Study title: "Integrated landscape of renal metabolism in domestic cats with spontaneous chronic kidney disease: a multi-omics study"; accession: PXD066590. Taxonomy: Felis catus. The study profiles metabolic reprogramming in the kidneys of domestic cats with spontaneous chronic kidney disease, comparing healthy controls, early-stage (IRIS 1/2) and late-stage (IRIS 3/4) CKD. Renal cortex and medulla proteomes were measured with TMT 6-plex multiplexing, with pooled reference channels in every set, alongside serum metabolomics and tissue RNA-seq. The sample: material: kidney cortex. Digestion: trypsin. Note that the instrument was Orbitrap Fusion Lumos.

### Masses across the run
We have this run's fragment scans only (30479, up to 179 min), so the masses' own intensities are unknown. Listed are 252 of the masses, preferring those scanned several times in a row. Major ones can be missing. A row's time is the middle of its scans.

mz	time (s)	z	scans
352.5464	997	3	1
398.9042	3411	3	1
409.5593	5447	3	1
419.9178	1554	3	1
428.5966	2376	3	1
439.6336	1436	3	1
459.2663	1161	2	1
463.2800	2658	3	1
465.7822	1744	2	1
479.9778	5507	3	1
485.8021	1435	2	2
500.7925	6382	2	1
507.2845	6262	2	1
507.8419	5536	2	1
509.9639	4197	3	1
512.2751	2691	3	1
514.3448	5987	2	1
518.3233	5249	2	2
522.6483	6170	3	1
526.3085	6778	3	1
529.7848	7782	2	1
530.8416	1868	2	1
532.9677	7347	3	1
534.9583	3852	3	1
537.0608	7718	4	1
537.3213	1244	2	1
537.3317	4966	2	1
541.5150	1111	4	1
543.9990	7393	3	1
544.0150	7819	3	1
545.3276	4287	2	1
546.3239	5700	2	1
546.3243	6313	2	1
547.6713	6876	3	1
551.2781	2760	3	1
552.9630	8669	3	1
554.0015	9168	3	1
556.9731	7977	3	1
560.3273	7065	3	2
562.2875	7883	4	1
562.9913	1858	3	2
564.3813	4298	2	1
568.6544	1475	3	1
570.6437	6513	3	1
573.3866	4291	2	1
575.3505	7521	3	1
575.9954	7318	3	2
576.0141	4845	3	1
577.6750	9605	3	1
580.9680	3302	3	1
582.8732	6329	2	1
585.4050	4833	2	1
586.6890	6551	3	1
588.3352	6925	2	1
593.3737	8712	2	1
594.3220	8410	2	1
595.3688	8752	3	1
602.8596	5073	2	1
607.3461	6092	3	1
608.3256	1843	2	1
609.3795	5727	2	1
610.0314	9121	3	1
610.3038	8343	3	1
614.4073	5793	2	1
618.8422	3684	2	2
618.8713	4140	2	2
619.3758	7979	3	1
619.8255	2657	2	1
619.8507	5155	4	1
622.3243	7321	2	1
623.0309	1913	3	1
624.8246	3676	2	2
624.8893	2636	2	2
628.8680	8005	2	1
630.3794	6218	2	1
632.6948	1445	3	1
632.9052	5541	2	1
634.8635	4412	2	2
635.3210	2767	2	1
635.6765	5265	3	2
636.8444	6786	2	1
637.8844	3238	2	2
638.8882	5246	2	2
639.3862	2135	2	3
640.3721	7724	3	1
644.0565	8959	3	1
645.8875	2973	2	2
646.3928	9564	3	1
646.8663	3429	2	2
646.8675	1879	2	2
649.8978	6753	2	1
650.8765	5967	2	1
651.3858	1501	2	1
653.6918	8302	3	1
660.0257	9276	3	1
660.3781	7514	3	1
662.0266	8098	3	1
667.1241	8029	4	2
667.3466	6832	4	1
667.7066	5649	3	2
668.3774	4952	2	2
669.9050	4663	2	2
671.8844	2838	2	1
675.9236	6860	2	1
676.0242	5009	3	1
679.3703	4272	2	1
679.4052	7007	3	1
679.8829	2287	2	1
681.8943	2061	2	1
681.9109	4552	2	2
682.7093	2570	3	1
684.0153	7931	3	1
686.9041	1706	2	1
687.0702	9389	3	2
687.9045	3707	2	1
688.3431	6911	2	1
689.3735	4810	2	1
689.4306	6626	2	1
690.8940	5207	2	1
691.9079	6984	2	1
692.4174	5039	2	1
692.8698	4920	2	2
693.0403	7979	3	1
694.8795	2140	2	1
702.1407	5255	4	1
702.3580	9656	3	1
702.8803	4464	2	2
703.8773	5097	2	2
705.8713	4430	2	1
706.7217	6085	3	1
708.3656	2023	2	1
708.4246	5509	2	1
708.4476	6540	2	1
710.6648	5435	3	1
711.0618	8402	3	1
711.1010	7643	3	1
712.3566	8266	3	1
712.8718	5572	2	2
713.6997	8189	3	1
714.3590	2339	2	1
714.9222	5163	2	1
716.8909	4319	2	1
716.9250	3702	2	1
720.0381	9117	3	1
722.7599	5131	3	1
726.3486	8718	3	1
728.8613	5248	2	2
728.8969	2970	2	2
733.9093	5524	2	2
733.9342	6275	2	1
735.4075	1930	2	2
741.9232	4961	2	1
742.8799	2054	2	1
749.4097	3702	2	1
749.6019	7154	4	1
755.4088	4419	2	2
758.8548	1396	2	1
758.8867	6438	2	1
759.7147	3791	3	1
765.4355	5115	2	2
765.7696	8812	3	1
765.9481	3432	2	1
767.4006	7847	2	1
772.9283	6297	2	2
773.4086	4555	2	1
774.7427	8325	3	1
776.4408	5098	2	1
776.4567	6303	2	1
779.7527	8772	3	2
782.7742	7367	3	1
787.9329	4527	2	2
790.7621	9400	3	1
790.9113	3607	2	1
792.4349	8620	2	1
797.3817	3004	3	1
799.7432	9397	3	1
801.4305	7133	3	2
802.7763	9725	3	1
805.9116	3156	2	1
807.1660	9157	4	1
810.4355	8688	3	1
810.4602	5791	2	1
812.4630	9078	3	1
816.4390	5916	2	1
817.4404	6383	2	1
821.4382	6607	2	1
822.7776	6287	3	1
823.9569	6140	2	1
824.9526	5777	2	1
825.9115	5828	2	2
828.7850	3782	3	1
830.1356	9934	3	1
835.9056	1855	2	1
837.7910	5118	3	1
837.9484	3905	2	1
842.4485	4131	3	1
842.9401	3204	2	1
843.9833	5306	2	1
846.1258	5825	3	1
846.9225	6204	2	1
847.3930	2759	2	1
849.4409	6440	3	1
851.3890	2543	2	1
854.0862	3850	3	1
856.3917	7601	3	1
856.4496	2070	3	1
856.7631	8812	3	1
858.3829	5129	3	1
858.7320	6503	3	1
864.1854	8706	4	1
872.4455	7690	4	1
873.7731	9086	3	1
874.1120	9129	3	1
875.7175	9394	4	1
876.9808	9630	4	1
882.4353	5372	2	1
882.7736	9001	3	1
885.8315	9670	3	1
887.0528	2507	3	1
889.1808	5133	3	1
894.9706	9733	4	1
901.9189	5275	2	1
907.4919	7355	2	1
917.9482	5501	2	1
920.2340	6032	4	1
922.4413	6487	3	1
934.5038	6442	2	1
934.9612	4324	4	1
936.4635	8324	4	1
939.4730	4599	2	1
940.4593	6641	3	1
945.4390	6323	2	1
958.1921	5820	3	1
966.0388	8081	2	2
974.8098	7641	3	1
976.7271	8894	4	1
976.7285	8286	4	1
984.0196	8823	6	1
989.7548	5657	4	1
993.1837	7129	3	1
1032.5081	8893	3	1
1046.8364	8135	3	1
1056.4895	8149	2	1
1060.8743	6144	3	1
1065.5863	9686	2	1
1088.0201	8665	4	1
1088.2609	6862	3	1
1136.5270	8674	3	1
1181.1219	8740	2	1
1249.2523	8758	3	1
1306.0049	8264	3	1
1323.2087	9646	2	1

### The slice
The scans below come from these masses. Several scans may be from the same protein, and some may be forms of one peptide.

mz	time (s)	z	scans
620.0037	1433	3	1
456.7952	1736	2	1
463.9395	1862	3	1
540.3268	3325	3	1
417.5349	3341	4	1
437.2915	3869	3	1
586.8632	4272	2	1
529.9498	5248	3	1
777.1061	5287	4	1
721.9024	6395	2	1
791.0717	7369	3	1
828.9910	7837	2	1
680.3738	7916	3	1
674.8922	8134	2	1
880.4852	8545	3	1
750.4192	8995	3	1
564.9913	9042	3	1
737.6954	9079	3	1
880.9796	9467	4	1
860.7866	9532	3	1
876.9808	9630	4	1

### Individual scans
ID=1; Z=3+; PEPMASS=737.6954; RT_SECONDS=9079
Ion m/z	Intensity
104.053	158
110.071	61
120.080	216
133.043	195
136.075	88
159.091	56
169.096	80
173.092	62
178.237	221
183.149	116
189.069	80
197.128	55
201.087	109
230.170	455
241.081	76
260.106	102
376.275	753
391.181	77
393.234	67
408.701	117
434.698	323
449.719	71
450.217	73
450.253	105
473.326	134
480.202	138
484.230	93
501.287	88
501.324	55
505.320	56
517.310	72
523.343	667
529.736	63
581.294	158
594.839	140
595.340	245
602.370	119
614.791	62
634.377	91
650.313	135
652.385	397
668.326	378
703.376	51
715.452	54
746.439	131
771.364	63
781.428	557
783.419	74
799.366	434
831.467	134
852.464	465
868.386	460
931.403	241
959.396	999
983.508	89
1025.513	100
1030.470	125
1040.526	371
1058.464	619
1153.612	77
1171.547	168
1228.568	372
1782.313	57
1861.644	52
Suggested sequence: (+229.16)-YGMSMC(+57.02)VLGMAEEFK(+229.16) (confidence 99%)
Protein: Hydroxysteroid dehydrogenase-like protein 2 (HSDL2, A0ABI7WY11)
Assigned peaks: [(104.053, "Imm-M"), (120.080, "Imm-F"), (133.043, "Imm-C(cam)"), (136.075, "Imm-Y"), (173.092, "AE-28 internal"), (189.069, "GM internal"), (201.087, "AE internal"), (230.170, "whole tag"), (260.106, "C(+57.02)V internal"), (376.275, "y1"), (393.234, "b1"), (450.253, "b2"), (523.343, "y2"), (581.294, "b3"), (634.377, "y3-18"), (650.313, "b4-18"), (652.385, "y3"), (668.326, "b4"), (781.428, "y4"), (799.366, "b5"), (852.464, "y5"), (931.403, "a6"), (959.396, "b6"), (983.508, "y6"), (1030.470, "a7"), (1040.526, "y7"), (1058.464, "b7"), (1153.612, "y8"), (1171.547, "b8"), (1228.568, "b9")]

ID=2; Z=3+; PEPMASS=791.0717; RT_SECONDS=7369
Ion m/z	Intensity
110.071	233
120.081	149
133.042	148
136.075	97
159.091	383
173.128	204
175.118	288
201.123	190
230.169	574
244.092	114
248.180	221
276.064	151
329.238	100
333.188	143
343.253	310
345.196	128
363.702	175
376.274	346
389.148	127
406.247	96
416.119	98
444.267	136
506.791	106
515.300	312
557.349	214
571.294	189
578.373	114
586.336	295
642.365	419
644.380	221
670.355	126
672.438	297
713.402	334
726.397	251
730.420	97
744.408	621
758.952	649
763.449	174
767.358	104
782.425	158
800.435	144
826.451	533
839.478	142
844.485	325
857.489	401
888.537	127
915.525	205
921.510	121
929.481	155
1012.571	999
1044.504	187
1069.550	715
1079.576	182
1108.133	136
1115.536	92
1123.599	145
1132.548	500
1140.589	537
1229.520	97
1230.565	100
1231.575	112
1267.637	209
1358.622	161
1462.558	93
Suggested sequence: (+229.16)-DVAAGTLC(+57.02)DVAGWGVVTHTGR (confidence 99%)
Protein: Complement factor D (MPP2, A0ABI8A748)
Assigned peaks: [(110.071, "Imm-H"), (133.042, "Imm-C(cam)"), (159.091, "Imm-W"), (175.118, "y1"), (230.169, "whole tag"), (333.188, "y3"), (345.196, "b1"), (389.148, "LC(+57.02)D internal"), (444.267, "b2"), (515.300, "b3"), (571.294, "y5"), (586.336, "b4"), (670.355, "y6"), (726.397, "b6-18"), (744.408, "b6"), (826.451, "y8"), (839.478, "b7-18"), (857.489, "b7"), (1069.550, "y10"), (1132.548, "b9"), (1140.589, "y11")]

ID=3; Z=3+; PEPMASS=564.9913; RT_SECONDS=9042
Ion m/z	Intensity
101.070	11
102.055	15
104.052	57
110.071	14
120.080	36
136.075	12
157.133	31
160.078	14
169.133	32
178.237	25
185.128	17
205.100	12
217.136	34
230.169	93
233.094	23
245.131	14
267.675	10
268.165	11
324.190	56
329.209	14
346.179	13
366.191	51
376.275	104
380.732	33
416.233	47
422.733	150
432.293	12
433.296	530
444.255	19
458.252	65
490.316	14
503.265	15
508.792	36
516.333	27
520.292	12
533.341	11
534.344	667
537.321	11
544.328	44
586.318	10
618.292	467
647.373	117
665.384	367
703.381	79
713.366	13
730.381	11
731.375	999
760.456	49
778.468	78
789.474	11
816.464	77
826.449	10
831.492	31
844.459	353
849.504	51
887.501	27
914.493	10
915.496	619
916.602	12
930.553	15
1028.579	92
Suggested sequence: (+229.16)-ADSDLLALMTGK(+229.16) (confidence 99%)
Protein: Sterol carrier protein 2 (SCP2, A0ABI7ZBT2)
Assigned peaks: [(104.052, "Imm-M"), (157.133, "LA-28 internal"), (185.128, "LA internal"), (205.100, "MT-28 internal"), (217.136, "LM-28 internal"), (230.169, "whole tag"), (233.094, "MT internal"), (245.131, "LM internal"), (267.675, "y3(2+)"), (324.190, "y4-18(2+)"), (346.179, "LMT internal"), (376.275, "y1"), (380.732, "y5-18(2+)"), (416.233, "b2"), (433.296, "y2"), (503.265, "b3"), (516.333, "y3-18"), (534.344, "y3"), (618.292, "b4"), (647.373, "y4-18"), (665.384, "y4"), (703.381, "a5"), (713.366, "b5-18"), (731.375, "b5"), (760.456, "y5-18"), (778.468, "y5"), (816.464, "a6"), (826.449, "b6-18"), (831.492, "y6-18"), (844.459, "b6"), (849.504, "y6"), (887.501, "a7"), (915.496, "b7"), (1028.579, "b8")]

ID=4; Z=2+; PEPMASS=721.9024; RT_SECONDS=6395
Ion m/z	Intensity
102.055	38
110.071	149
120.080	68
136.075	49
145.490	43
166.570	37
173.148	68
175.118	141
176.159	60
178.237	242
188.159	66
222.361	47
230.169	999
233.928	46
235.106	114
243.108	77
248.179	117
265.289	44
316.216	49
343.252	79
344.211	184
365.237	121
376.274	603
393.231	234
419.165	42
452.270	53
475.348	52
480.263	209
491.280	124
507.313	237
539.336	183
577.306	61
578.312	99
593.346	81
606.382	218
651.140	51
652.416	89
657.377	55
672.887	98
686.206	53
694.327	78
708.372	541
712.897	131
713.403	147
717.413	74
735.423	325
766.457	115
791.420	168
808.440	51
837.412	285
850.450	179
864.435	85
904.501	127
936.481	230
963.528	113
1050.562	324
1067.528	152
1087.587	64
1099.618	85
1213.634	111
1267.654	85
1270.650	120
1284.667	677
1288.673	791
Suggested sequence: (+229.16)-YSLDEVMK(+229.16) (confidence 99%)
Protein: Sterol carrier protein 2 (SCP2, A0ABI7ZBT2)
Assigned peaks: [(102.055, "Imm-E"), (136.075, "Imm-Y"), (230.169, "whole tag"), (365.237, "a1"), (376.274, "y1"), (393.231, "b1"), (452.270, "a2"), (480.263, "b2"), (507.313, "y2"), (593.346, "b3"), (606.382, "y3"), (708.372, "b4"), (712.897, "prec-18(2+)"), (713.403, "prec-18(2+) isotope"), (717.413, "y4-18"), (735.423, "y4"), (837.412, "b5"), (850.450, "y5"), (936.481, "b6"), (963.528, "y6"), (1050.562, "y7"), (1067.528, "b7")]

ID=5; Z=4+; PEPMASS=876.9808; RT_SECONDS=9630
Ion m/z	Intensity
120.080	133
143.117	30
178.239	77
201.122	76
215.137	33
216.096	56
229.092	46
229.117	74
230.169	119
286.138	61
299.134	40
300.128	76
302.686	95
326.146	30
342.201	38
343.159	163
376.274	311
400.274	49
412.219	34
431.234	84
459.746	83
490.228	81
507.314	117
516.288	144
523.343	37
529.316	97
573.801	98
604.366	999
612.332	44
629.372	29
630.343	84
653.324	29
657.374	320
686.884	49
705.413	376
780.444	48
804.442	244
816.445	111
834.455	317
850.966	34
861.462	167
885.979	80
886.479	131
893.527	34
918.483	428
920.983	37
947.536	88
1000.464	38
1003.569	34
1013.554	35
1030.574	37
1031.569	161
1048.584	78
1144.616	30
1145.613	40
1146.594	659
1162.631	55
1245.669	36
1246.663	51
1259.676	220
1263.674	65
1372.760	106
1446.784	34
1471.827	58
Suggested sequence: (+229.16)-AVEQFGGIDILVNNASAISLTNTLETPMK(+229.16) (confidence 99%)
Protein: Hydroxysteroid dehydrogenase-like protein 2 (HSDL2, A0ABI7WY11)
Assigned peaks: [(120.080, "Imm-F"), (201.122, "IS internal"), (215.137, "LT internal"), (216.096, "TN internal"), (229.092, "NN internal"), (229.117, "VE internal"), (230.169, "whole tag"), (286.138, "GID internal"), (300.128, "NNA internal"), (302.686, "y3(2+)"), (342.201, "IDI internal"), (343.159, "GGID internal"), (376.274, "y1"), (400.274, "b2"), (507.314, "y2"), (516.288, "y7-17(2+)"), (529.316, "b3"), (604.366, "y3"), (657.374, "b4"), (705.413, "y4"), (804.442, "b5"), (816.445, "y5-18"), (834.455, "y5"), (861.462, "b6"), (918.483, "b7"), (947.536, "y6"), (1003.569, "a8"), (1013.554, "b8-18"), (1030.574, "y7-18"), (1031.569, "b8"), (1048.584, "y7"), (1144.616, "y8-18"), (1145.613, "y8-18 isotope"), (1146.594, "b9"), (1162.631, "y8"), (1245.669, "y9-18"), (1246.663, "y9-18 isotope"), (1259.676, "b10"), (1263.674, "y9"), (1372.760, "b11"), (1471.827, "b12")]

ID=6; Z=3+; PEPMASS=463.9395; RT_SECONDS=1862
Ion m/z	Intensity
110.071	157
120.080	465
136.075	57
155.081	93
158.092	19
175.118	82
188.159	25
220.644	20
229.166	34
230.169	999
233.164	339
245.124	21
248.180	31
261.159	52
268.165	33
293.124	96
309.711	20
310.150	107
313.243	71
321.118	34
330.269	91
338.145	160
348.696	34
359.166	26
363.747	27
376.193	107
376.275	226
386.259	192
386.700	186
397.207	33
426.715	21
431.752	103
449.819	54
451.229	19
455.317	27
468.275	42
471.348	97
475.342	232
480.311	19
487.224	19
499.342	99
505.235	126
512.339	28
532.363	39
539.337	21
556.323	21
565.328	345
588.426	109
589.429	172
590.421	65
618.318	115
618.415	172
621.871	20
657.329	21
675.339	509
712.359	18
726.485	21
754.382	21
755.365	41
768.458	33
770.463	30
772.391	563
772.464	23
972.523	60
Suggested sequence: FLK(+229.16)PGLENSR (confidence 99%)
Protein: Sterol carrier protein 2 (SCP2, A0ABI7ZBT2)
Assigned peaks: [(120.080, "Imm-F"), (155.081, "PG internal"), (158.092, "y1-17"), (175.118, "y1"), (230.169, "whole tag"), (233.164, "a2"), (245.124, "y2-17"), (261.159, "b2"), (268.165, "PGL internal"), (309.711, "b3(2+)"), (359.166, "y3-17"), (376.193, "y3"), (386.700, "y7(2+)"), (397.207, "PGLE internal"), (455.317, "K(+229.16)P internal"), (471.348, "LK(+229.16) internal"), (487.224, "y4-18"), (505.235, "y4"), (512.339, "K(+229.16)PG internal"), (556.323, "b8-17(2+)"), (565.328, "y8(2+)"), (590.421, "a3"), (618.318, "y5"), (618.415, "b3"), (621.871, "y9(2+)"), (657.329, "y6-18"), (675.339, "y6"), (754.382, "y7-18"), (755.365, "y7-17"), (772.391, "y7")]

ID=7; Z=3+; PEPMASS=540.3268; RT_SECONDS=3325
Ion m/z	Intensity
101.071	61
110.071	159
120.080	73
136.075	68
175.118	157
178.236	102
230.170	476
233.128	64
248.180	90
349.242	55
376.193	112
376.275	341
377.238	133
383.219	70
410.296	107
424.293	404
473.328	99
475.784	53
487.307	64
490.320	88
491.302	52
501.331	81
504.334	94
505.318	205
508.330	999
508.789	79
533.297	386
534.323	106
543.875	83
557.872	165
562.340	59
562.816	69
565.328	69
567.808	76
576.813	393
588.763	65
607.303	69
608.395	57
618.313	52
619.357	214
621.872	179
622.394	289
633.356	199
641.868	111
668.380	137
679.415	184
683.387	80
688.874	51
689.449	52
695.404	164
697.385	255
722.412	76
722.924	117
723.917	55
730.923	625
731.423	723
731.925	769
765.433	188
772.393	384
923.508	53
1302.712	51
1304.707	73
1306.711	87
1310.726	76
Against scan 6, this peptide measures about 229.16 Da heavier. The peaks in common include that scan's y1, y3, y7, y8(2+) and y9(2+). Shifted by that mass, divided by the ion's charge: that scan's b2 to 490.320, b3(2+) to 424.293.
Suggested sequence: (+229.16)-FLK(+229.16)PGLENSR (confidence 99%)
Protein: Sterol carrier protein 2 (SCP2, A0ABI7ZBT2)
Assigned peaks: [(120.080, "Imm-F"), (175.118, "y1"), (230.170, "whole tag"), (349.242, "a1"), (376.193, "y3"), (377.238, "b1"), (424.293, "b3(2+)"), (490.320, "b2"), (501.331, "b5(2+)"), (534.323, "prec-18(3+)"), (557.872, "b6(2+)"), (565.328, "y8(2+)"), (621.872, "y9(2+)"), (622.394, "b7(2+)"), (679.415, "b8(2+)"), (722.924, "b9(2+)"), (772.393, "y7")]

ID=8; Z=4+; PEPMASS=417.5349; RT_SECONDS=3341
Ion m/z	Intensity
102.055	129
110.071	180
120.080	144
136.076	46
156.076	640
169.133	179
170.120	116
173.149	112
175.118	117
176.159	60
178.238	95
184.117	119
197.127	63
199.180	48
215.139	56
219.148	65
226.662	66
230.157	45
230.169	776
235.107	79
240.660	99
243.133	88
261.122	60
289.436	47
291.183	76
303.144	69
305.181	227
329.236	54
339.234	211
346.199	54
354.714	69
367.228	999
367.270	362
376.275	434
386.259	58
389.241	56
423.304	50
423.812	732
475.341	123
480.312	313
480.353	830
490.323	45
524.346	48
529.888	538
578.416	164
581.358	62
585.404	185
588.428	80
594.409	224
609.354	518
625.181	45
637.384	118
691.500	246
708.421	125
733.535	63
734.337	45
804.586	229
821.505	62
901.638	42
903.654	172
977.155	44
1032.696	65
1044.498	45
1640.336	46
Suggested sequence: (+229.16)-HLEVLIK(+229.16)K(+229.16) (confidence 99%)
Protein: Sterol carrier protein 2 (SCP2, A0ABI7ZBT2)
Assigned peaks: [(102.055, "Imm-E"), (110.071, "Imm-H"), (184.117, "b1(2+)"), (215.139, "LE-28 internal"), (230.169, "whole tag"), (240.660, "b2(2+)"), (243.133, "LE internal"), (305.181, "b3(2+)"), (339.234, "a1"), (354.714, "b4(2+)"), (367.228, "b1"), (367.270, "y2(2+)"), (376.275, "y1"), (423.812, "y3(2+)"), (480.312, "b2"), (480.353, "y4(2+)"), (529.888, "y5(2+)"), (581.358, "a3"), (585.404, "y6-18(2+)"), (594.409, "y6(2+)"), (609.354, "b3"), (708.421, "b4"), (733.535, "y2"), (821.505, "b5")]

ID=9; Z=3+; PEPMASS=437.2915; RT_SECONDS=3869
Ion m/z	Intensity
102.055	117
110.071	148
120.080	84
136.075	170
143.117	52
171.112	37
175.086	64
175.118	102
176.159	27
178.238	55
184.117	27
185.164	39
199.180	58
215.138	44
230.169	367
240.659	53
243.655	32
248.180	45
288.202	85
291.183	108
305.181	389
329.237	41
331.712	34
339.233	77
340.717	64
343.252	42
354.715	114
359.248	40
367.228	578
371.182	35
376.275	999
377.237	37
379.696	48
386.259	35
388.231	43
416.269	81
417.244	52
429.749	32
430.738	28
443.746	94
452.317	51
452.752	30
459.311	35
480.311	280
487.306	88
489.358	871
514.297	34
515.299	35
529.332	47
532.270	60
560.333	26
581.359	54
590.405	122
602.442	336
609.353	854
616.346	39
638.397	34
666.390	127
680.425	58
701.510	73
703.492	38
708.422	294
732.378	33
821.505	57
Against scan 8, this peptide measures about 357.26 Da lighter. Recurring here: that scan's b2, b2(2+), b3, b3(2+), b4, b4(2+), b5 and y1.
Suggested sequence: (+229.16)-HLEVLIK(+229.16) (confidence 95%)
Protein: Sterol carrier protein 2 (SCP2, A0ABI7ZBT2)
Assigned peaks: [(102.055, "Imm-E"), (110.071, "Imm-H"), (184.117, "b1(2+)"), (230.169, "whole tag"), (240.659, "b2(2+)"), (305.181, "b3(2+)"), (339.233, "a1"), (354.715, "b4(2+)"), (359.248, "y1-17"), (367.228, "b1"), (376.275, "y1"), (452.317, "a2"), (480.311, "b2"), (489.358, "y2"), (581.359, "a3"), (602.442, "y3"), (609.353, "b3"), (680.425, "a4"), (701.510, "y4"), (708.422, "b4"), (821.505, "b5")]

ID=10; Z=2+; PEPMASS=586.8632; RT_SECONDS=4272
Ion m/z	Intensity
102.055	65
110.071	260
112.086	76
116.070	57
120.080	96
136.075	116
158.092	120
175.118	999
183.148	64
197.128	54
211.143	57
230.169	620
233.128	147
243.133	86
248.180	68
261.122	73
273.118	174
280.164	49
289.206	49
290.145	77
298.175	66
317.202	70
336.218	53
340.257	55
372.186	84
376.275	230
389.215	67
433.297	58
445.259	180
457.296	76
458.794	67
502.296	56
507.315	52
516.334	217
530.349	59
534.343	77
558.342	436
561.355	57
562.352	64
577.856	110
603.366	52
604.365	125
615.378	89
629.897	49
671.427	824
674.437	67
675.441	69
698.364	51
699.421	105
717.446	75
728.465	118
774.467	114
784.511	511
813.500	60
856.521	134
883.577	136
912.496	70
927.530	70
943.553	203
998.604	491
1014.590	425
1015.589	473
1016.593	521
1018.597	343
Suggested sequence: (+229.16)-SQLLIVDR (confidence 99%)
Protein: Syntaxin binding protein 2 (STXBP2, A0ABI8ABW8)
Assigned peaks: [(112.086, "Imm-R-17"), (158.092, "y1-17"), (175.118, "y1"), (230.169, "whole tag"), (273.118, "y2-17"), (289.206, "a1"), (290.145, "y2"), (317.202, "b1"), (340.257, "LLI internal"), (372.186, "y3-17"), (389.215, "y3"), (445.259, "b2"), (502.296, "y4"), (530.349, "a3"), (558.342, "b3"), (577.856, "prec-18(2+)"), (615.378, "y5"), (671.427, "b4"), (728.465, "y6"), (784.511, "b5"), (856.521, "y7"), (883.577, "b6"), (998.604, "b7")]

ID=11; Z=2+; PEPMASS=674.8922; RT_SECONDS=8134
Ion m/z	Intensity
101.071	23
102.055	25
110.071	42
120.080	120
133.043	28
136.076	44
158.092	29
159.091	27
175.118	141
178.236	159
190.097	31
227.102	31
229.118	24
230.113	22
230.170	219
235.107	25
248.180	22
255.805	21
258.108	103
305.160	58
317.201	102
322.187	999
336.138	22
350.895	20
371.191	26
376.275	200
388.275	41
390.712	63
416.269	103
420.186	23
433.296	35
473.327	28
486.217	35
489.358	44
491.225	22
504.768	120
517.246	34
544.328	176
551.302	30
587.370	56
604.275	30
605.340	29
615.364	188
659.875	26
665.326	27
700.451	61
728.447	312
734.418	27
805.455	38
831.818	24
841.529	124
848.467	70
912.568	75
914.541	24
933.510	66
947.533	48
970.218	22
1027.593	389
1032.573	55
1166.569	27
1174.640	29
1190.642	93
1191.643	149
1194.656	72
Suggested sequence: (+229.16)-SVQALIADFR (confidence 99%)
Protein: Syntaxin binding protein 2 (STXBP2, A0ABI8ABW8)
Assigned peaks: [(101.071, "Imm-Q"), (120.080, "Imm-F"), (158.092, "y1-17"), (175.118, "y1"), (230.170, "whole tag"), (305.160, "y2-17"), (317.201, "b1"), (322.187, "y2"), (388.275, "a2"), (416.269, "b2"), (420.186, "y3-17"), (491.225, "y4-17"), (544.328, "b3"), (587.370, "a4"), (615.364, "b4"), (700.451, "a5"), (728.447, "b5"), (734.418, "y6"), (805.455, "y7"), (841.529, "b6"), (912.568, "b7"), (933.510, "y8"), (1027.593, "b8"), (1032.573, "y9")]

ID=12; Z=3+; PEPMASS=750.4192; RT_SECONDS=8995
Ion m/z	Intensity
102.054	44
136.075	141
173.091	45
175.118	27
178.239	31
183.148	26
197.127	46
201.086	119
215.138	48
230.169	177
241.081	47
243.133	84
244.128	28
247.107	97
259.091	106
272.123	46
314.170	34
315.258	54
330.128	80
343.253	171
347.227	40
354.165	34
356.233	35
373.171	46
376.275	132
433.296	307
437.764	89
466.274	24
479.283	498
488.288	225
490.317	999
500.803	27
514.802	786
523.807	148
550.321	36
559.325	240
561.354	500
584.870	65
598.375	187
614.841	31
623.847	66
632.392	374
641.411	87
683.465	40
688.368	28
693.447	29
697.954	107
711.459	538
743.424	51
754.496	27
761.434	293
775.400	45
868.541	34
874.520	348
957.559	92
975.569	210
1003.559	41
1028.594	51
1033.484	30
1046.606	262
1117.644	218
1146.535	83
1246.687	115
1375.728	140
Suggested sequence: (+229.16)-LPGTIYTAAEEIEAAGGK(+229.16) (confidence 99%)
Protein: Hydroxysteroid dehydrogenase-like protein 2 (HSDL2, A0ABI7WY11)
Assigned peaks: [(102.054, "Imm-E"), (136.075, "Imm-Y"), (173.091, "TA internal"), (197.127, "TI-18 internal"), (201.086, "AE internal"), (215.138, "TI internal"), (230.169, "whole tag"), (241.081, "EE-18 internal"), (243.133, "EI internal"), (244.128, "TAA internal"), (259.091, "EE internal"), (272.123, "AAE internal"), (314.170, "IEA internal"), (315.258, "a1"), (330.128, "AEE internal"), (343.253, "b1"), (373.171, "TAAE internal"), (376.275, "y1"), (433.296, "y2"), (437.764, "y7(2+)"), (490.317, "y3"), (561.354, "y4"), (598.375, "b4"), (632.392, "y5"), (683.465, "a5"), (688.368, "y12(2+)"), (693.447, "b5-18"), (711.459, "b5"), (743.424, "y6-18"), (761.434, "y6"), (874.520, "b6"), (957.559, "b7-18"), (975.569, "b7"), (1003.559, "y8"), (1028.594, "b8-18"), (1046.606, "b8"), (1117.644, "b9"), (1246.687, "b10"), (1375.728, "b11")]

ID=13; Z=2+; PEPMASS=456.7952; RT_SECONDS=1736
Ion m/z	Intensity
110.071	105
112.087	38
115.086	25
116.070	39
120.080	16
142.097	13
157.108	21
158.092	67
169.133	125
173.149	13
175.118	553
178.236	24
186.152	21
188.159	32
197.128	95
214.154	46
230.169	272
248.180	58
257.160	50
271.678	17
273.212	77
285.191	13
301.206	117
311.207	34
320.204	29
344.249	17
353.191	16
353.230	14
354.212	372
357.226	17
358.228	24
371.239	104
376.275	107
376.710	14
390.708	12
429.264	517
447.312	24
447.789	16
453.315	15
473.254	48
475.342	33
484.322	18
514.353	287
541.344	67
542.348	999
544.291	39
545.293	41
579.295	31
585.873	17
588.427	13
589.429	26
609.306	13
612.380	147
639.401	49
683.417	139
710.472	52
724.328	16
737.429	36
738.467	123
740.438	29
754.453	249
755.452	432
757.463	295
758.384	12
Suggested sequence: (+229.16)-AAGLPVR (confidence 75%)
Assigned peaks: [(112.087, "Imm-R-17"), (157.108, "y1-18"), (158.092, "y1-17"), (169.133, "PV-28 internal"), (175.118, "y1"), (197.128, "PV internal"), (230.169, "whole tag"), (257.160, "y2-17"), (273.212, "a1"), (301.206, "b1"), (344.249, "a2"), (353.230, "y3-18"), (354.212, "y3-17"), (371.239, "y3"), (429.264, "b3"), (447.789, "prec-18(2+)"), (484.322, "y4"), (514.353, "a4"), (541.344, "y5"), (542.348, "b4"), (612.380, "y6"), (639.401, "b5"), (710.472, "a6"), (738.467, "b6")]

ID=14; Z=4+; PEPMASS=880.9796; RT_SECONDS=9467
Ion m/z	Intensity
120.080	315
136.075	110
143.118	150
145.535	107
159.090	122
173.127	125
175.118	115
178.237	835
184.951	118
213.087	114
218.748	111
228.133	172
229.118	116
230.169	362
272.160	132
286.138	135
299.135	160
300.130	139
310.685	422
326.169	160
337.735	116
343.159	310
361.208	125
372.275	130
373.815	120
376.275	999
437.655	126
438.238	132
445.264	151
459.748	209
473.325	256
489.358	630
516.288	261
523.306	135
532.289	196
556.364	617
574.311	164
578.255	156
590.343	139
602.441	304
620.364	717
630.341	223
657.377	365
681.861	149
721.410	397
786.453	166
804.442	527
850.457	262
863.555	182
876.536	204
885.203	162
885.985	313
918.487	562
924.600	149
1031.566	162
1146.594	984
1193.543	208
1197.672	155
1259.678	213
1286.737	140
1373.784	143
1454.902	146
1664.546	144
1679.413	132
Against scan 5, the neutral mass is about 16.00 Da heavier. Shared peaks include that scan's b4, b5, b7, b8, b9, b10 and y1. Moved by the same mass, divided by the ion's charge: scan 5's y2 to 523.306, y3 to 620.364, y3(2+) to 310.685, y4 to 721.410, y5 to 850.457.
Suggested sequence: (+229.16)-AVEQFGGIDILVNNASAISLTNTLETPM(+15.99)K(+229.16) (confidence 90%)
Protein: Hydroxysteroid dehydrogenase-like protein 2 (HSDL2, A0ABI7WY11)
Assigned peaks: [(120.080, "Imm-F"), (228.133, "GGI internal"), (230.169, "whole tag"), (272.160, "SAI internal"), (286.138, "GID internal"), (300.130, "NNA internal"), (310.685, "y3(2+)"), (343.159, "GGID internal"), (361.208, "y4(2+)"), (372.275, "a2"), (376.275, "y1"), (523.306, "y2"), (556.364, "y3-64"), (620.364, "y3"), (657.377, "b4"), (721.410, "y4"), (786.453, "y5-64"), (804.442, "b5"), (850.457, "y5"), (918.487, "b7"), (1031.566, "b8"), (1146.594, "b9"), (1259.678, "b10")]

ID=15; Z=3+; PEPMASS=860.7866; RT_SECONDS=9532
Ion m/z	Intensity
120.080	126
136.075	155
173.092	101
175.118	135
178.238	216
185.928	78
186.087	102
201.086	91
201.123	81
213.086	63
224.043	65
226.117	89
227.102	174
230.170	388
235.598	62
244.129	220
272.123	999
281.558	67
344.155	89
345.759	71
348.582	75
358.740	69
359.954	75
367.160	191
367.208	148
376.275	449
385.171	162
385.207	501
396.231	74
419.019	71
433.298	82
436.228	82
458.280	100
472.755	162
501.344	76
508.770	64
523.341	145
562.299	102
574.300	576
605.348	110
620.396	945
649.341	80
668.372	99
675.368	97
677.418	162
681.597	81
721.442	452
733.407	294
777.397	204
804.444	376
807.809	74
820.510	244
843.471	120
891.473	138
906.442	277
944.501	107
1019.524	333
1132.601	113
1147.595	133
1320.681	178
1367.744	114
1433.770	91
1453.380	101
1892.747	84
Suggested sequence: (+229.16)-EVFQASANALSTLLEQNVNFR (confidence 90%)
Protein: non-specific serine/threonine protein kinase (LRRK2, A0ABI7Z8W9)
Assigned peaks: [(120.080, "Imm-F"), (175.118, "y1"), (230.170, "whole tag"), (344.155, "ASAN internal"), (436.228, "y3"), (458.280, "b2"), (605.348, "b3"), (649.341, "y5"), (733.407, "b4"), (777.397, "y6"), (804.444, "b5"), (891.473, "b6"), (906.442, "y7"), (944.501, "b7-18"), (1019.524, "y8"), (1132.601, "y9"), (1147.595, "b9"), (1320.681, "y11"), (1433.770, "y12")]

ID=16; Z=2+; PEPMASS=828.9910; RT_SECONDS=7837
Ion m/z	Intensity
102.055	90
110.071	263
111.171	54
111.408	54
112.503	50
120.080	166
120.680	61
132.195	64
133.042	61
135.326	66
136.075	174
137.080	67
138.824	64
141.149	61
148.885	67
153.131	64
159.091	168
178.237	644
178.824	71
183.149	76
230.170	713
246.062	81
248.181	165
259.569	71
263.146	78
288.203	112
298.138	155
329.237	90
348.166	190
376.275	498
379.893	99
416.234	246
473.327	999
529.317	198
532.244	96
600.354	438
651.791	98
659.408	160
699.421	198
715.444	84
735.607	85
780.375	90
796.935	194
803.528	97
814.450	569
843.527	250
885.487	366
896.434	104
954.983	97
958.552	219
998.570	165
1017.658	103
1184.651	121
Suggested sequence: (+229.16)-GEIAVN(+0.98)ALWPK(+229.16) (confidence 99%)
Protein: Hydroxysteroid dehydrogenase-like protein 2 (HSDL2, A0ABI7WY11)
Assigned peaks: [(102.055, "Imm-E"), (159.091, "Imm-W"), (230.170, "whole tag"), (376.275, "y1"), (416.234, "b2"), (473.327, "y2"), (529.317, "b3"), (600.354, "b4"), (659.408, "y3"), (699.421, "b5"), (814.450, "b6"), (843.527, "y5"), (885.487, "b7"), (958.552, "y6"), (998.570, "b8"), (1184.651, "b9")]

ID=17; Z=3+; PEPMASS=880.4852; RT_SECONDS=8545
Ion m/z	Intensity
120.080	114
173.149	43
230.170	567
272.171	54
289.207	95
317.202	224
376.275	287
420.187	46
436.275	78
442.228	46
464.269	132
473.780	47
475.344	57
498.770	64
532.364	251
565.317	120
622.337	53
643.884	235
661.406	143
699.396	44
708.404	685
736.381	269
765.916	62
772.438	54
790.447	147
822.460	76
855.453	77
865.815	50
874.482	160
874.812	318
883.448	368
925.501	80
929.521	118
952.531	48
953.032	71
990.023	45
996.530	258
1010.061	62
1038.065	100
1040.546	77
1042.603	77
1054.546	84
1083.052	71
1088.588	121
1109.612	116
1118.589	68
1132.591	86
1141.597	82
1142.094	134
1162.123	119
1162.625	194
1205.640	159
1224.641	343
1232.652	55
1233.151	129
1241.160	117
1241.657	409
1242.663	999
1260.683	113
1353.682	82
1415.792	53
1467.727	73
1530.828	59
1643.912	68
Suggested sequence: (+229.16)-SFTGNFIIDENILREEGVK(+229.16) (confidence 99%)
Protein: Hydroxysteroid dehydrogenase-like protein 2 (HSDL2, A0ABI7WY11)
Assigned peaks: [(120.080, "Imm-F"), (230.170, "whole tag"), (289.207, "a1"), (317.202, "b1"), (376.275, "y1"), (420.187, "FTGN internal"), (436.275, "a2"), (464.269, "b2"), (473.780, "y6(2+)"), (475.344, "y2"), (532.364, "y3"), (565.317, "b3"), (622.337, "b4"), (643.884, "y9(2+)"), (661.406, "y4"), (699.396, "y10-18(2+)"), (708.404, "y10(2+)"), (736.381, "b5"), (765.916, "y11(2+)"), (772.438, "y5-18"), (790.447, "y5"), (822.460, "y12(2+)"), (855.453, "a6"), (874.482, "prec-18(3+)"), (874.812, "prec-17(3+)"), (883.448, "b6"), (925.501, "b14(2+)"), (929.521, "y6-17"), (952.531, "y14(2+)"), (953.032, "y14(2+) isotope"), (990.023, "b15(2+)"), (996.530, "b7"), (1038.065, "y16(2+)"), (1042.603, "y7-17"), (1054.546, "b16(2+)"), (1083.052, "b17(2+)"), (1088.588, "y17(2+)"), (1109.612, "b8"), (1132.591, "b18(2+)"), (1162.123, "y18(2+)"), (1162.625, "y18(2+) isotope"), (1224.641, "b9"), (1353.682, "b10"), (1415.792, "y10"), (1467.727, "b11"), (1530.828, "y11"), (1643.912, "y12")]

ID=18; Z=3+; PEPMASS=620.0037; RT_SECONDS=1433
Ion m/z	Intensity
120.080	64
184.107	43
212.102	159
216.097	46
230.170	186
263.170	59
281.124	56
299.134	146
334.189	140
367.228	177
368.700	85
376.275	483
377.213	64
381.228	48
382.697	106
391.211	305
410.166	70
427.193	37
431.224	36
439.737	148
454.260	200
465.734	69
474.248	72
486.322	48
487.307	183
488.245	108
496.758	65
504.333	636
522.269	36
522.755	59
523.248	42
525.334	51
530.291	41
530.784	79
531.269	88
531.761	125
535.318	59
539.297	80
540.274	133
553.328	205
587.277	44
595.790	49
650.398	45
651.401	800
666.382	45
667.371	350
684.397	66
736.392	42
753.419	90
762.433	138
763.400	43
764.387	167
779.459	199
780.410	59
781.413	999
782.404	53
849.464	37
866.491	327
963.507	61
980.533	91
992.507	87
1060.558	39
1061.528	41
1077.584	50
Suggested sequence: (+229.16)-HSVNNPNSQFQK(+229.16) (confidence 99%)
Protein: Sterol carrier protein 2 (SCP2, A0ABI7ZBT2)
Assigned peaks: [(120.080, "Imm-F"), (184.107, "NP-28 internal"), (212.102, "NP internal"), (216.097, "SQ internal"), (230.170, "whole tag"), (281.124, "PNS-18 internal"), (299.134, "PNS internal"), (334.189, "b4(2+)"), (367.228, "b1"), (376.275, "y1"), (382.697, "b5-17(2+)"), (391.211, "b5(2+)"), (427.193, "PNSQ internal"), (431.224, "b6-17(2+)"), (439.737, "b6(2+)"), (454.260, "b2"), (486.322, "y2-18"), (487.307, "y2-17"), (488.245, "b7-17(2+)"), (496.758, "b7(2+)"), (504.333, "y2"), (525.334, "a3"), (530.291, "y7-18(2+)"), (530.784, "y7-17(2+)"), (531.269, "b8-18(2+)"), (531.761, "b8-17(2+)"), (535.318, "b3-18"), (539.297, "y7(2+)"), (540.274, "b8(2+)"), (553.328, "b3"), (595.790, "b9-17(2+)"), (651.401, "y3"), (667.371, "b4"), (753.419, "a5"), (762.433, "y4-17"), (763.400, "b5-18"), (764.387, "b5-17"), (779.459, "y4"), (781.413, "b5"), (849.464, "y5-17"), (866.491, "y5"), (963.507, "y6-17"), (980.533, "y6"), (992.507, "b7"), (1060.558, "y7-17"), (1061.528, "b8-18"), (1077.584, "y7")]

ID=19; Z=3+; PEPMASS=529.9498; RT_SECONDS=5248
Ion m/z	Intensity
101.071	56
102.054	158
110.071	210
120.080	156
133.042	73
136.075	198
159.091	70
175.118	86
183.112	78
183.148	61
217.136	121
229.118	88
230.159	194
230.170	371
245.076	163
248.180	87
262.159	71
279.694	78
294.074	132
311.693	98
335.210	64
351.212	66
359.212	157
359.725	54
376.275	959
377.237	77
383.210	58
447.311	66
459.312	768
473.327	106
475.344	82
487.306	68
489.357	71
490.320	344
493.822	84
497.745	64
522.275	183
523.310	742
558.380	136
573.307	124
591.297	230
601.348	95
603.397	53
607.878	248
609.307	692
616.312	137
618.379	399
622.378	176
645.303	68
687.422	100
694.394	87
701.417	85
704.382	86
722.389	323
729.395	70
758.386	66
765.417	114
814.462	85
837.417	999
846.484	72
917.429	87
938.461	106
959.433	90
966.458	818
Suggested sequence: (+229.16)-EYSLDEVM(+15.99)K(+229.16) (confidence 99%)
Protein: Sterol carrier protein 2 (SCP2, A0ABI7ZBT2)
Assigned peaks: [(102.054, "Imm-E"), (136.075, "Imm-Y"), (229.118, "LD internal"), (230.159, "y2-64(2+)"), (230.170, "whole tag"), (245.076, "DE internal"), (262.159, "y2(2+)"), (279.694, "y3-64(2+)"), (311.693, "y3(2+)"), (359.212, "b1"), (376.275, "y1"), (459.312, "y2-64"), (522.275, "b2"), (523.310, "y2"), (558.380, "y3-64"), (591.297, "b3-18"), (609.307, "b3"), (622.378, "y3"), (687.422, "y4-64"), (694.394, "a4"), (704.382, "b4-18"), (722.389, "b4"), (837.417, "b5"), (938.461, "a6"), (966.458, "b6")]

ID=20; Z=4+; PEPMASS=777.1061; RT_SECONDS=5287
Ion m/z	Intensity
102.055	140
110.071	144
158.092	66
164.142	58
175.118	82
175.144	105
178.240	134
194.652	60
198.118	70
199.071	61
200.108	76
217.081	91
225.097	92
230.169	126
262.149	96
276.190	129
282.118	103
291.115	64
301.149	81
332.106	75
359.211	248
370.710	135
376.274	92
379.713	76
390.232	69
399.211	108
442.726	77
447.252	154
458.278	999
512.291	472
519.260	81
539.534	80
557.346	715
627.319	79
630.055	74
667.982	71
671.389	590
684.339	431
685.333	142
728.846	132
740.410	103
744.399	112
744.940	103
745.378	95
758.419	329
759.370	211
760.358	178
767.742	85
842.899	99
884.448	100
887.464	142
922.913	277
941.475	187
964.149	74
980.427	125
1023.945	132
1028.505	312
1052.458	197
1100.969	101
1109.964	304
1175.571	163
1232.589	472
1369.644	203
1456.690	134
Suggested sequence: (+229.16)-EVVNSEDGSDC(+57.02)DLSHGFSGSLGDLHSR (confidence 75%)
Assigned peaks: [(102.055, "Imm-E"), (110.071, "Imm-H"), (158.092, "y1-17"), (175.118, "y1"), (199.071, "SE-18 internal"), (200.108, "y3(2+)"), (217.081, "SE internal"), (225.097, "SH internal"), (230.169, "whole tag"), (262.149, "y2"), (282.118, "SHG internal"), (301.149, "VNS internal"), (332.106, "SED internal"), (359.211, "b1"), (399.211, "y3"), (442.726, "y8(2+)"), (458.278, "b2"), (512.291, "y4"), (557.346, "b3"), (627.319, "y5"), (671.389, "b4"), (684.339, "y6"), (685.333, "y13(2+)"), (728.846, "y14(2+)"), (740.410, "b5-18"), (758.419, "b5"), (842.899, "y16(2+)"), (884.448, "y8"), (887.464, "b6"), (922.913, "y17(2+)"), (941.475, "y9"), (980.427, "y18(2+)"), (1023.945, "y19(2+)"), (1028.505, "y10"), (1052.458, "y20(2+)"), (1100.969, "y21-18(2+)"), (1109.964, "y21(2+)"), (1175.571, "y11"), (1232.589, "y12"), (1369.644, "y13"), (1456.690, "y14")]

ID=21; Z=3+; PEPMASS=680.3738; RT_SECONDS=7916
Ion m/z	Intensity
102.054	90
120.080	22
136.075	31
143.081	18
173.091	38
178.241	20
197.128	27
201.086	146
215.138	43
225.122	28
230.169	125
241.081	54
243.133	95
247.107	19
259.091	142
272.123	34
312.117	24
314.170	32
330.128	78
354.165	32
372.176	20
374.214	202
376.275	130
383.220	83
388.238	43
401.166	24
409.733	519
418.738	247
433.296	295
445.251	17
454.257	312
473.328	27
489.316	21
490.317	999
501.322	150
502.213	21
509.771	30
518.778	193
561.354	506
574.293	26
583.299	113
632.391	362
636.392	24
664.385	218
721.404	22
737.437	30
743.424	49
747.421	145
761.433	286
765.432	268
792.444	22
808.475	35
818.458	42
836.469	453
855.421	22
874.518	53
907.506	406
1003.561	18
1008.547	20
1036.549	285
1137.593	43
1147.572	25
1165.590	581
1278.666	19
Against scan 12, the neutral mass is about 210.14 Da lighter. The peaks in common include that scan's y1, y2, y3, y4, y5, y6 and y8. Moved by the same mass: scan 12's b4 to 388.238 (b2 here), b5 to 501.322 (b3 here), b6 to 664.385 (b4 here), b7 to 765.432 (b5 here), b8 to 836.469 (b6 here).
Suggested sequence: (+229.16)-GTIYTAAEEIEAAGGK(+229.16) (confidence 99%)
Protein: Hydroxysteroid dehydrogenase-like protein 2 (HSDL2, A0ABI7WY11)
Assigned peaks: [(102.054, "Imm-E"), (136.075, "Imm-Y"), (143.081, "AA internal"), (173.091, "TA internal"), (197.128, "TI-18 internal"), (201.086, "AE internal"), (215.138, "TI internal"), (225.122, "EI-18 internal"), (230.169, "whole tag"), (241.081, "EE-18 internal"), (243.133, "EI internal"), (259.091, "EE internal"), (272.123, "AAE internal"), (312.117, "AEE-18 internal"), (314.170, "IEA internal"), (330.128, "AEE internal"), (354.165, "EEI-18 internal"), (372.176, "EEI internal"), (376.275, "y1"), (388.238, "b2"), (401.166, "AAEE internal"), (433.296, "y2"), (473.328, "a3"), (490.317, "y3"), (501.322, "b3"), (561.354, "y4"), (632.391, "y5"), (636.392, "a4"), (664.385, "b4"), (737.437, "a5"), (743.424, "y6-18"), (747.421, "b5-18"), (761.433, "y6"), (765.432, "b5"), (808.475, "a6"), (818.458, "b6-18"), (836.469, "b6"), (874.518, "y7"), (907.506, "b7"), (1003.561, "y8"), (1008.547, "a8"), (1036.549, "b8"), (1137.593, "a9"), (1147.572, "b9-18"), (1165.590, "b9"), (1278.666, "b10")]

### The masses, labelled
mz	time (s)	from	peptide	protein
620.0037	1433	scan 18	(+229.16)-HSVNNPNSQFQK(+229.16)	SCP2
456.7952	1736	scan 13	(+229.16)-AAGLPVR (uncertain)	-
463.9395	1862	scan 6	FLK(+229.16)PGLENSR	SCP2
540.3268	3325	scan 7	(+229.16)-FLK(+229.16)PGLENSR	SCP2
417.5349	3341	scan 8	(+229.16)-HLEVLIK(+229.16)K(+229.16)	SCP2
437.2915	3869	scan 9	(+229.16)-HLEVLIK(+229.16)	SCP2
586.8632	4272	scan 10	(+229.16)-SQLLIVDR	STXBP2
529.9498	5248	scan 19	(+229.16)-EYSLDEVM(+15.99)K(+229.16)	SCP2
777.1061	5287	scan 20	(+229.16)-EVVNSEDGSDC(+57.02)DLSHGFSGSLGDLHSR (uncertain)	-
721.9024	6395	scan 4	(+229.16)-YSLDEVMK(+229.16)	SCP2
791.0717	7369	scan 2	(+229.16)-DVAAGTLC(+57.02)DVAGWGVVTHTGR	MPP2
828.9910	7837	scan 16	(+229.16)-GEIAVN(+0.98)ALWPK(+229.16)	HSDL2
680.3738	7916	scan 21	(+229.16)-GTIYTAAEEIEAAGGK(+229.16)	HSDL2
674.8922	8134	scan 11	(+229.16)-SVQALIADFR	STXBP2
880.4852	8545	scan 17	(+229.16)-SFTGNFIIDENILREEGVK(+229.16)	HSDL2
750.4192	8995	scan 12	(+229.16)-LPGTIYTAAEEIEAAGGK(+229.16)	HSDL2
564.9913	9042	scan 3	(+229.16)-ADSDLLALMTGK(+229.16)	SCP2
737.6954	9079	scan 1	(+229.16)-YGMSMC(+57.02)VLGMAEEFK(+229.16)	HSDL2
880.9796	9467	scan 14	(+229.16)-AVEQFGGIDILVNNASAISLTNTLETPM(+15.99)K(+229.16)	HSDL2
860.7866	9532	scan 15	(+229.16)-EVFQASANALSTLLEQNVNFR	LRRK2
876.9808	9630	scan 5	(+229.16)-AVEQFGGIDILVNNASAISLTNTLETPMK(+229.16)	HSDL2

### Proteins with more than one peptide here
- Scans 1, 5, 12, 14, 16, 17 and 21: 6 peptides of Hydroxysteroid dehydrogenase-like protein 2 (HSDL2, A0ABI7WY11). These scans cover residues 50-67, 88-116, 173-198 and 237-255 of its 418 residues.
- Scans 3, 4, 6, 7, 8, 9, 18 and 19: 7 peptides of Sterol carrier protein 2 (SCP2, A0ABI7ZBT2). These scans cover residues 38-47, 161-168, 209-229 and 515-526 of its 562 residues.
- Scans 10 and 11: 2 peptides of Syntaxin binding protein 2 (STXBP2, A0ABI8ABW8). These scans cover residues 94-103 and 239-246 of its 604 residues.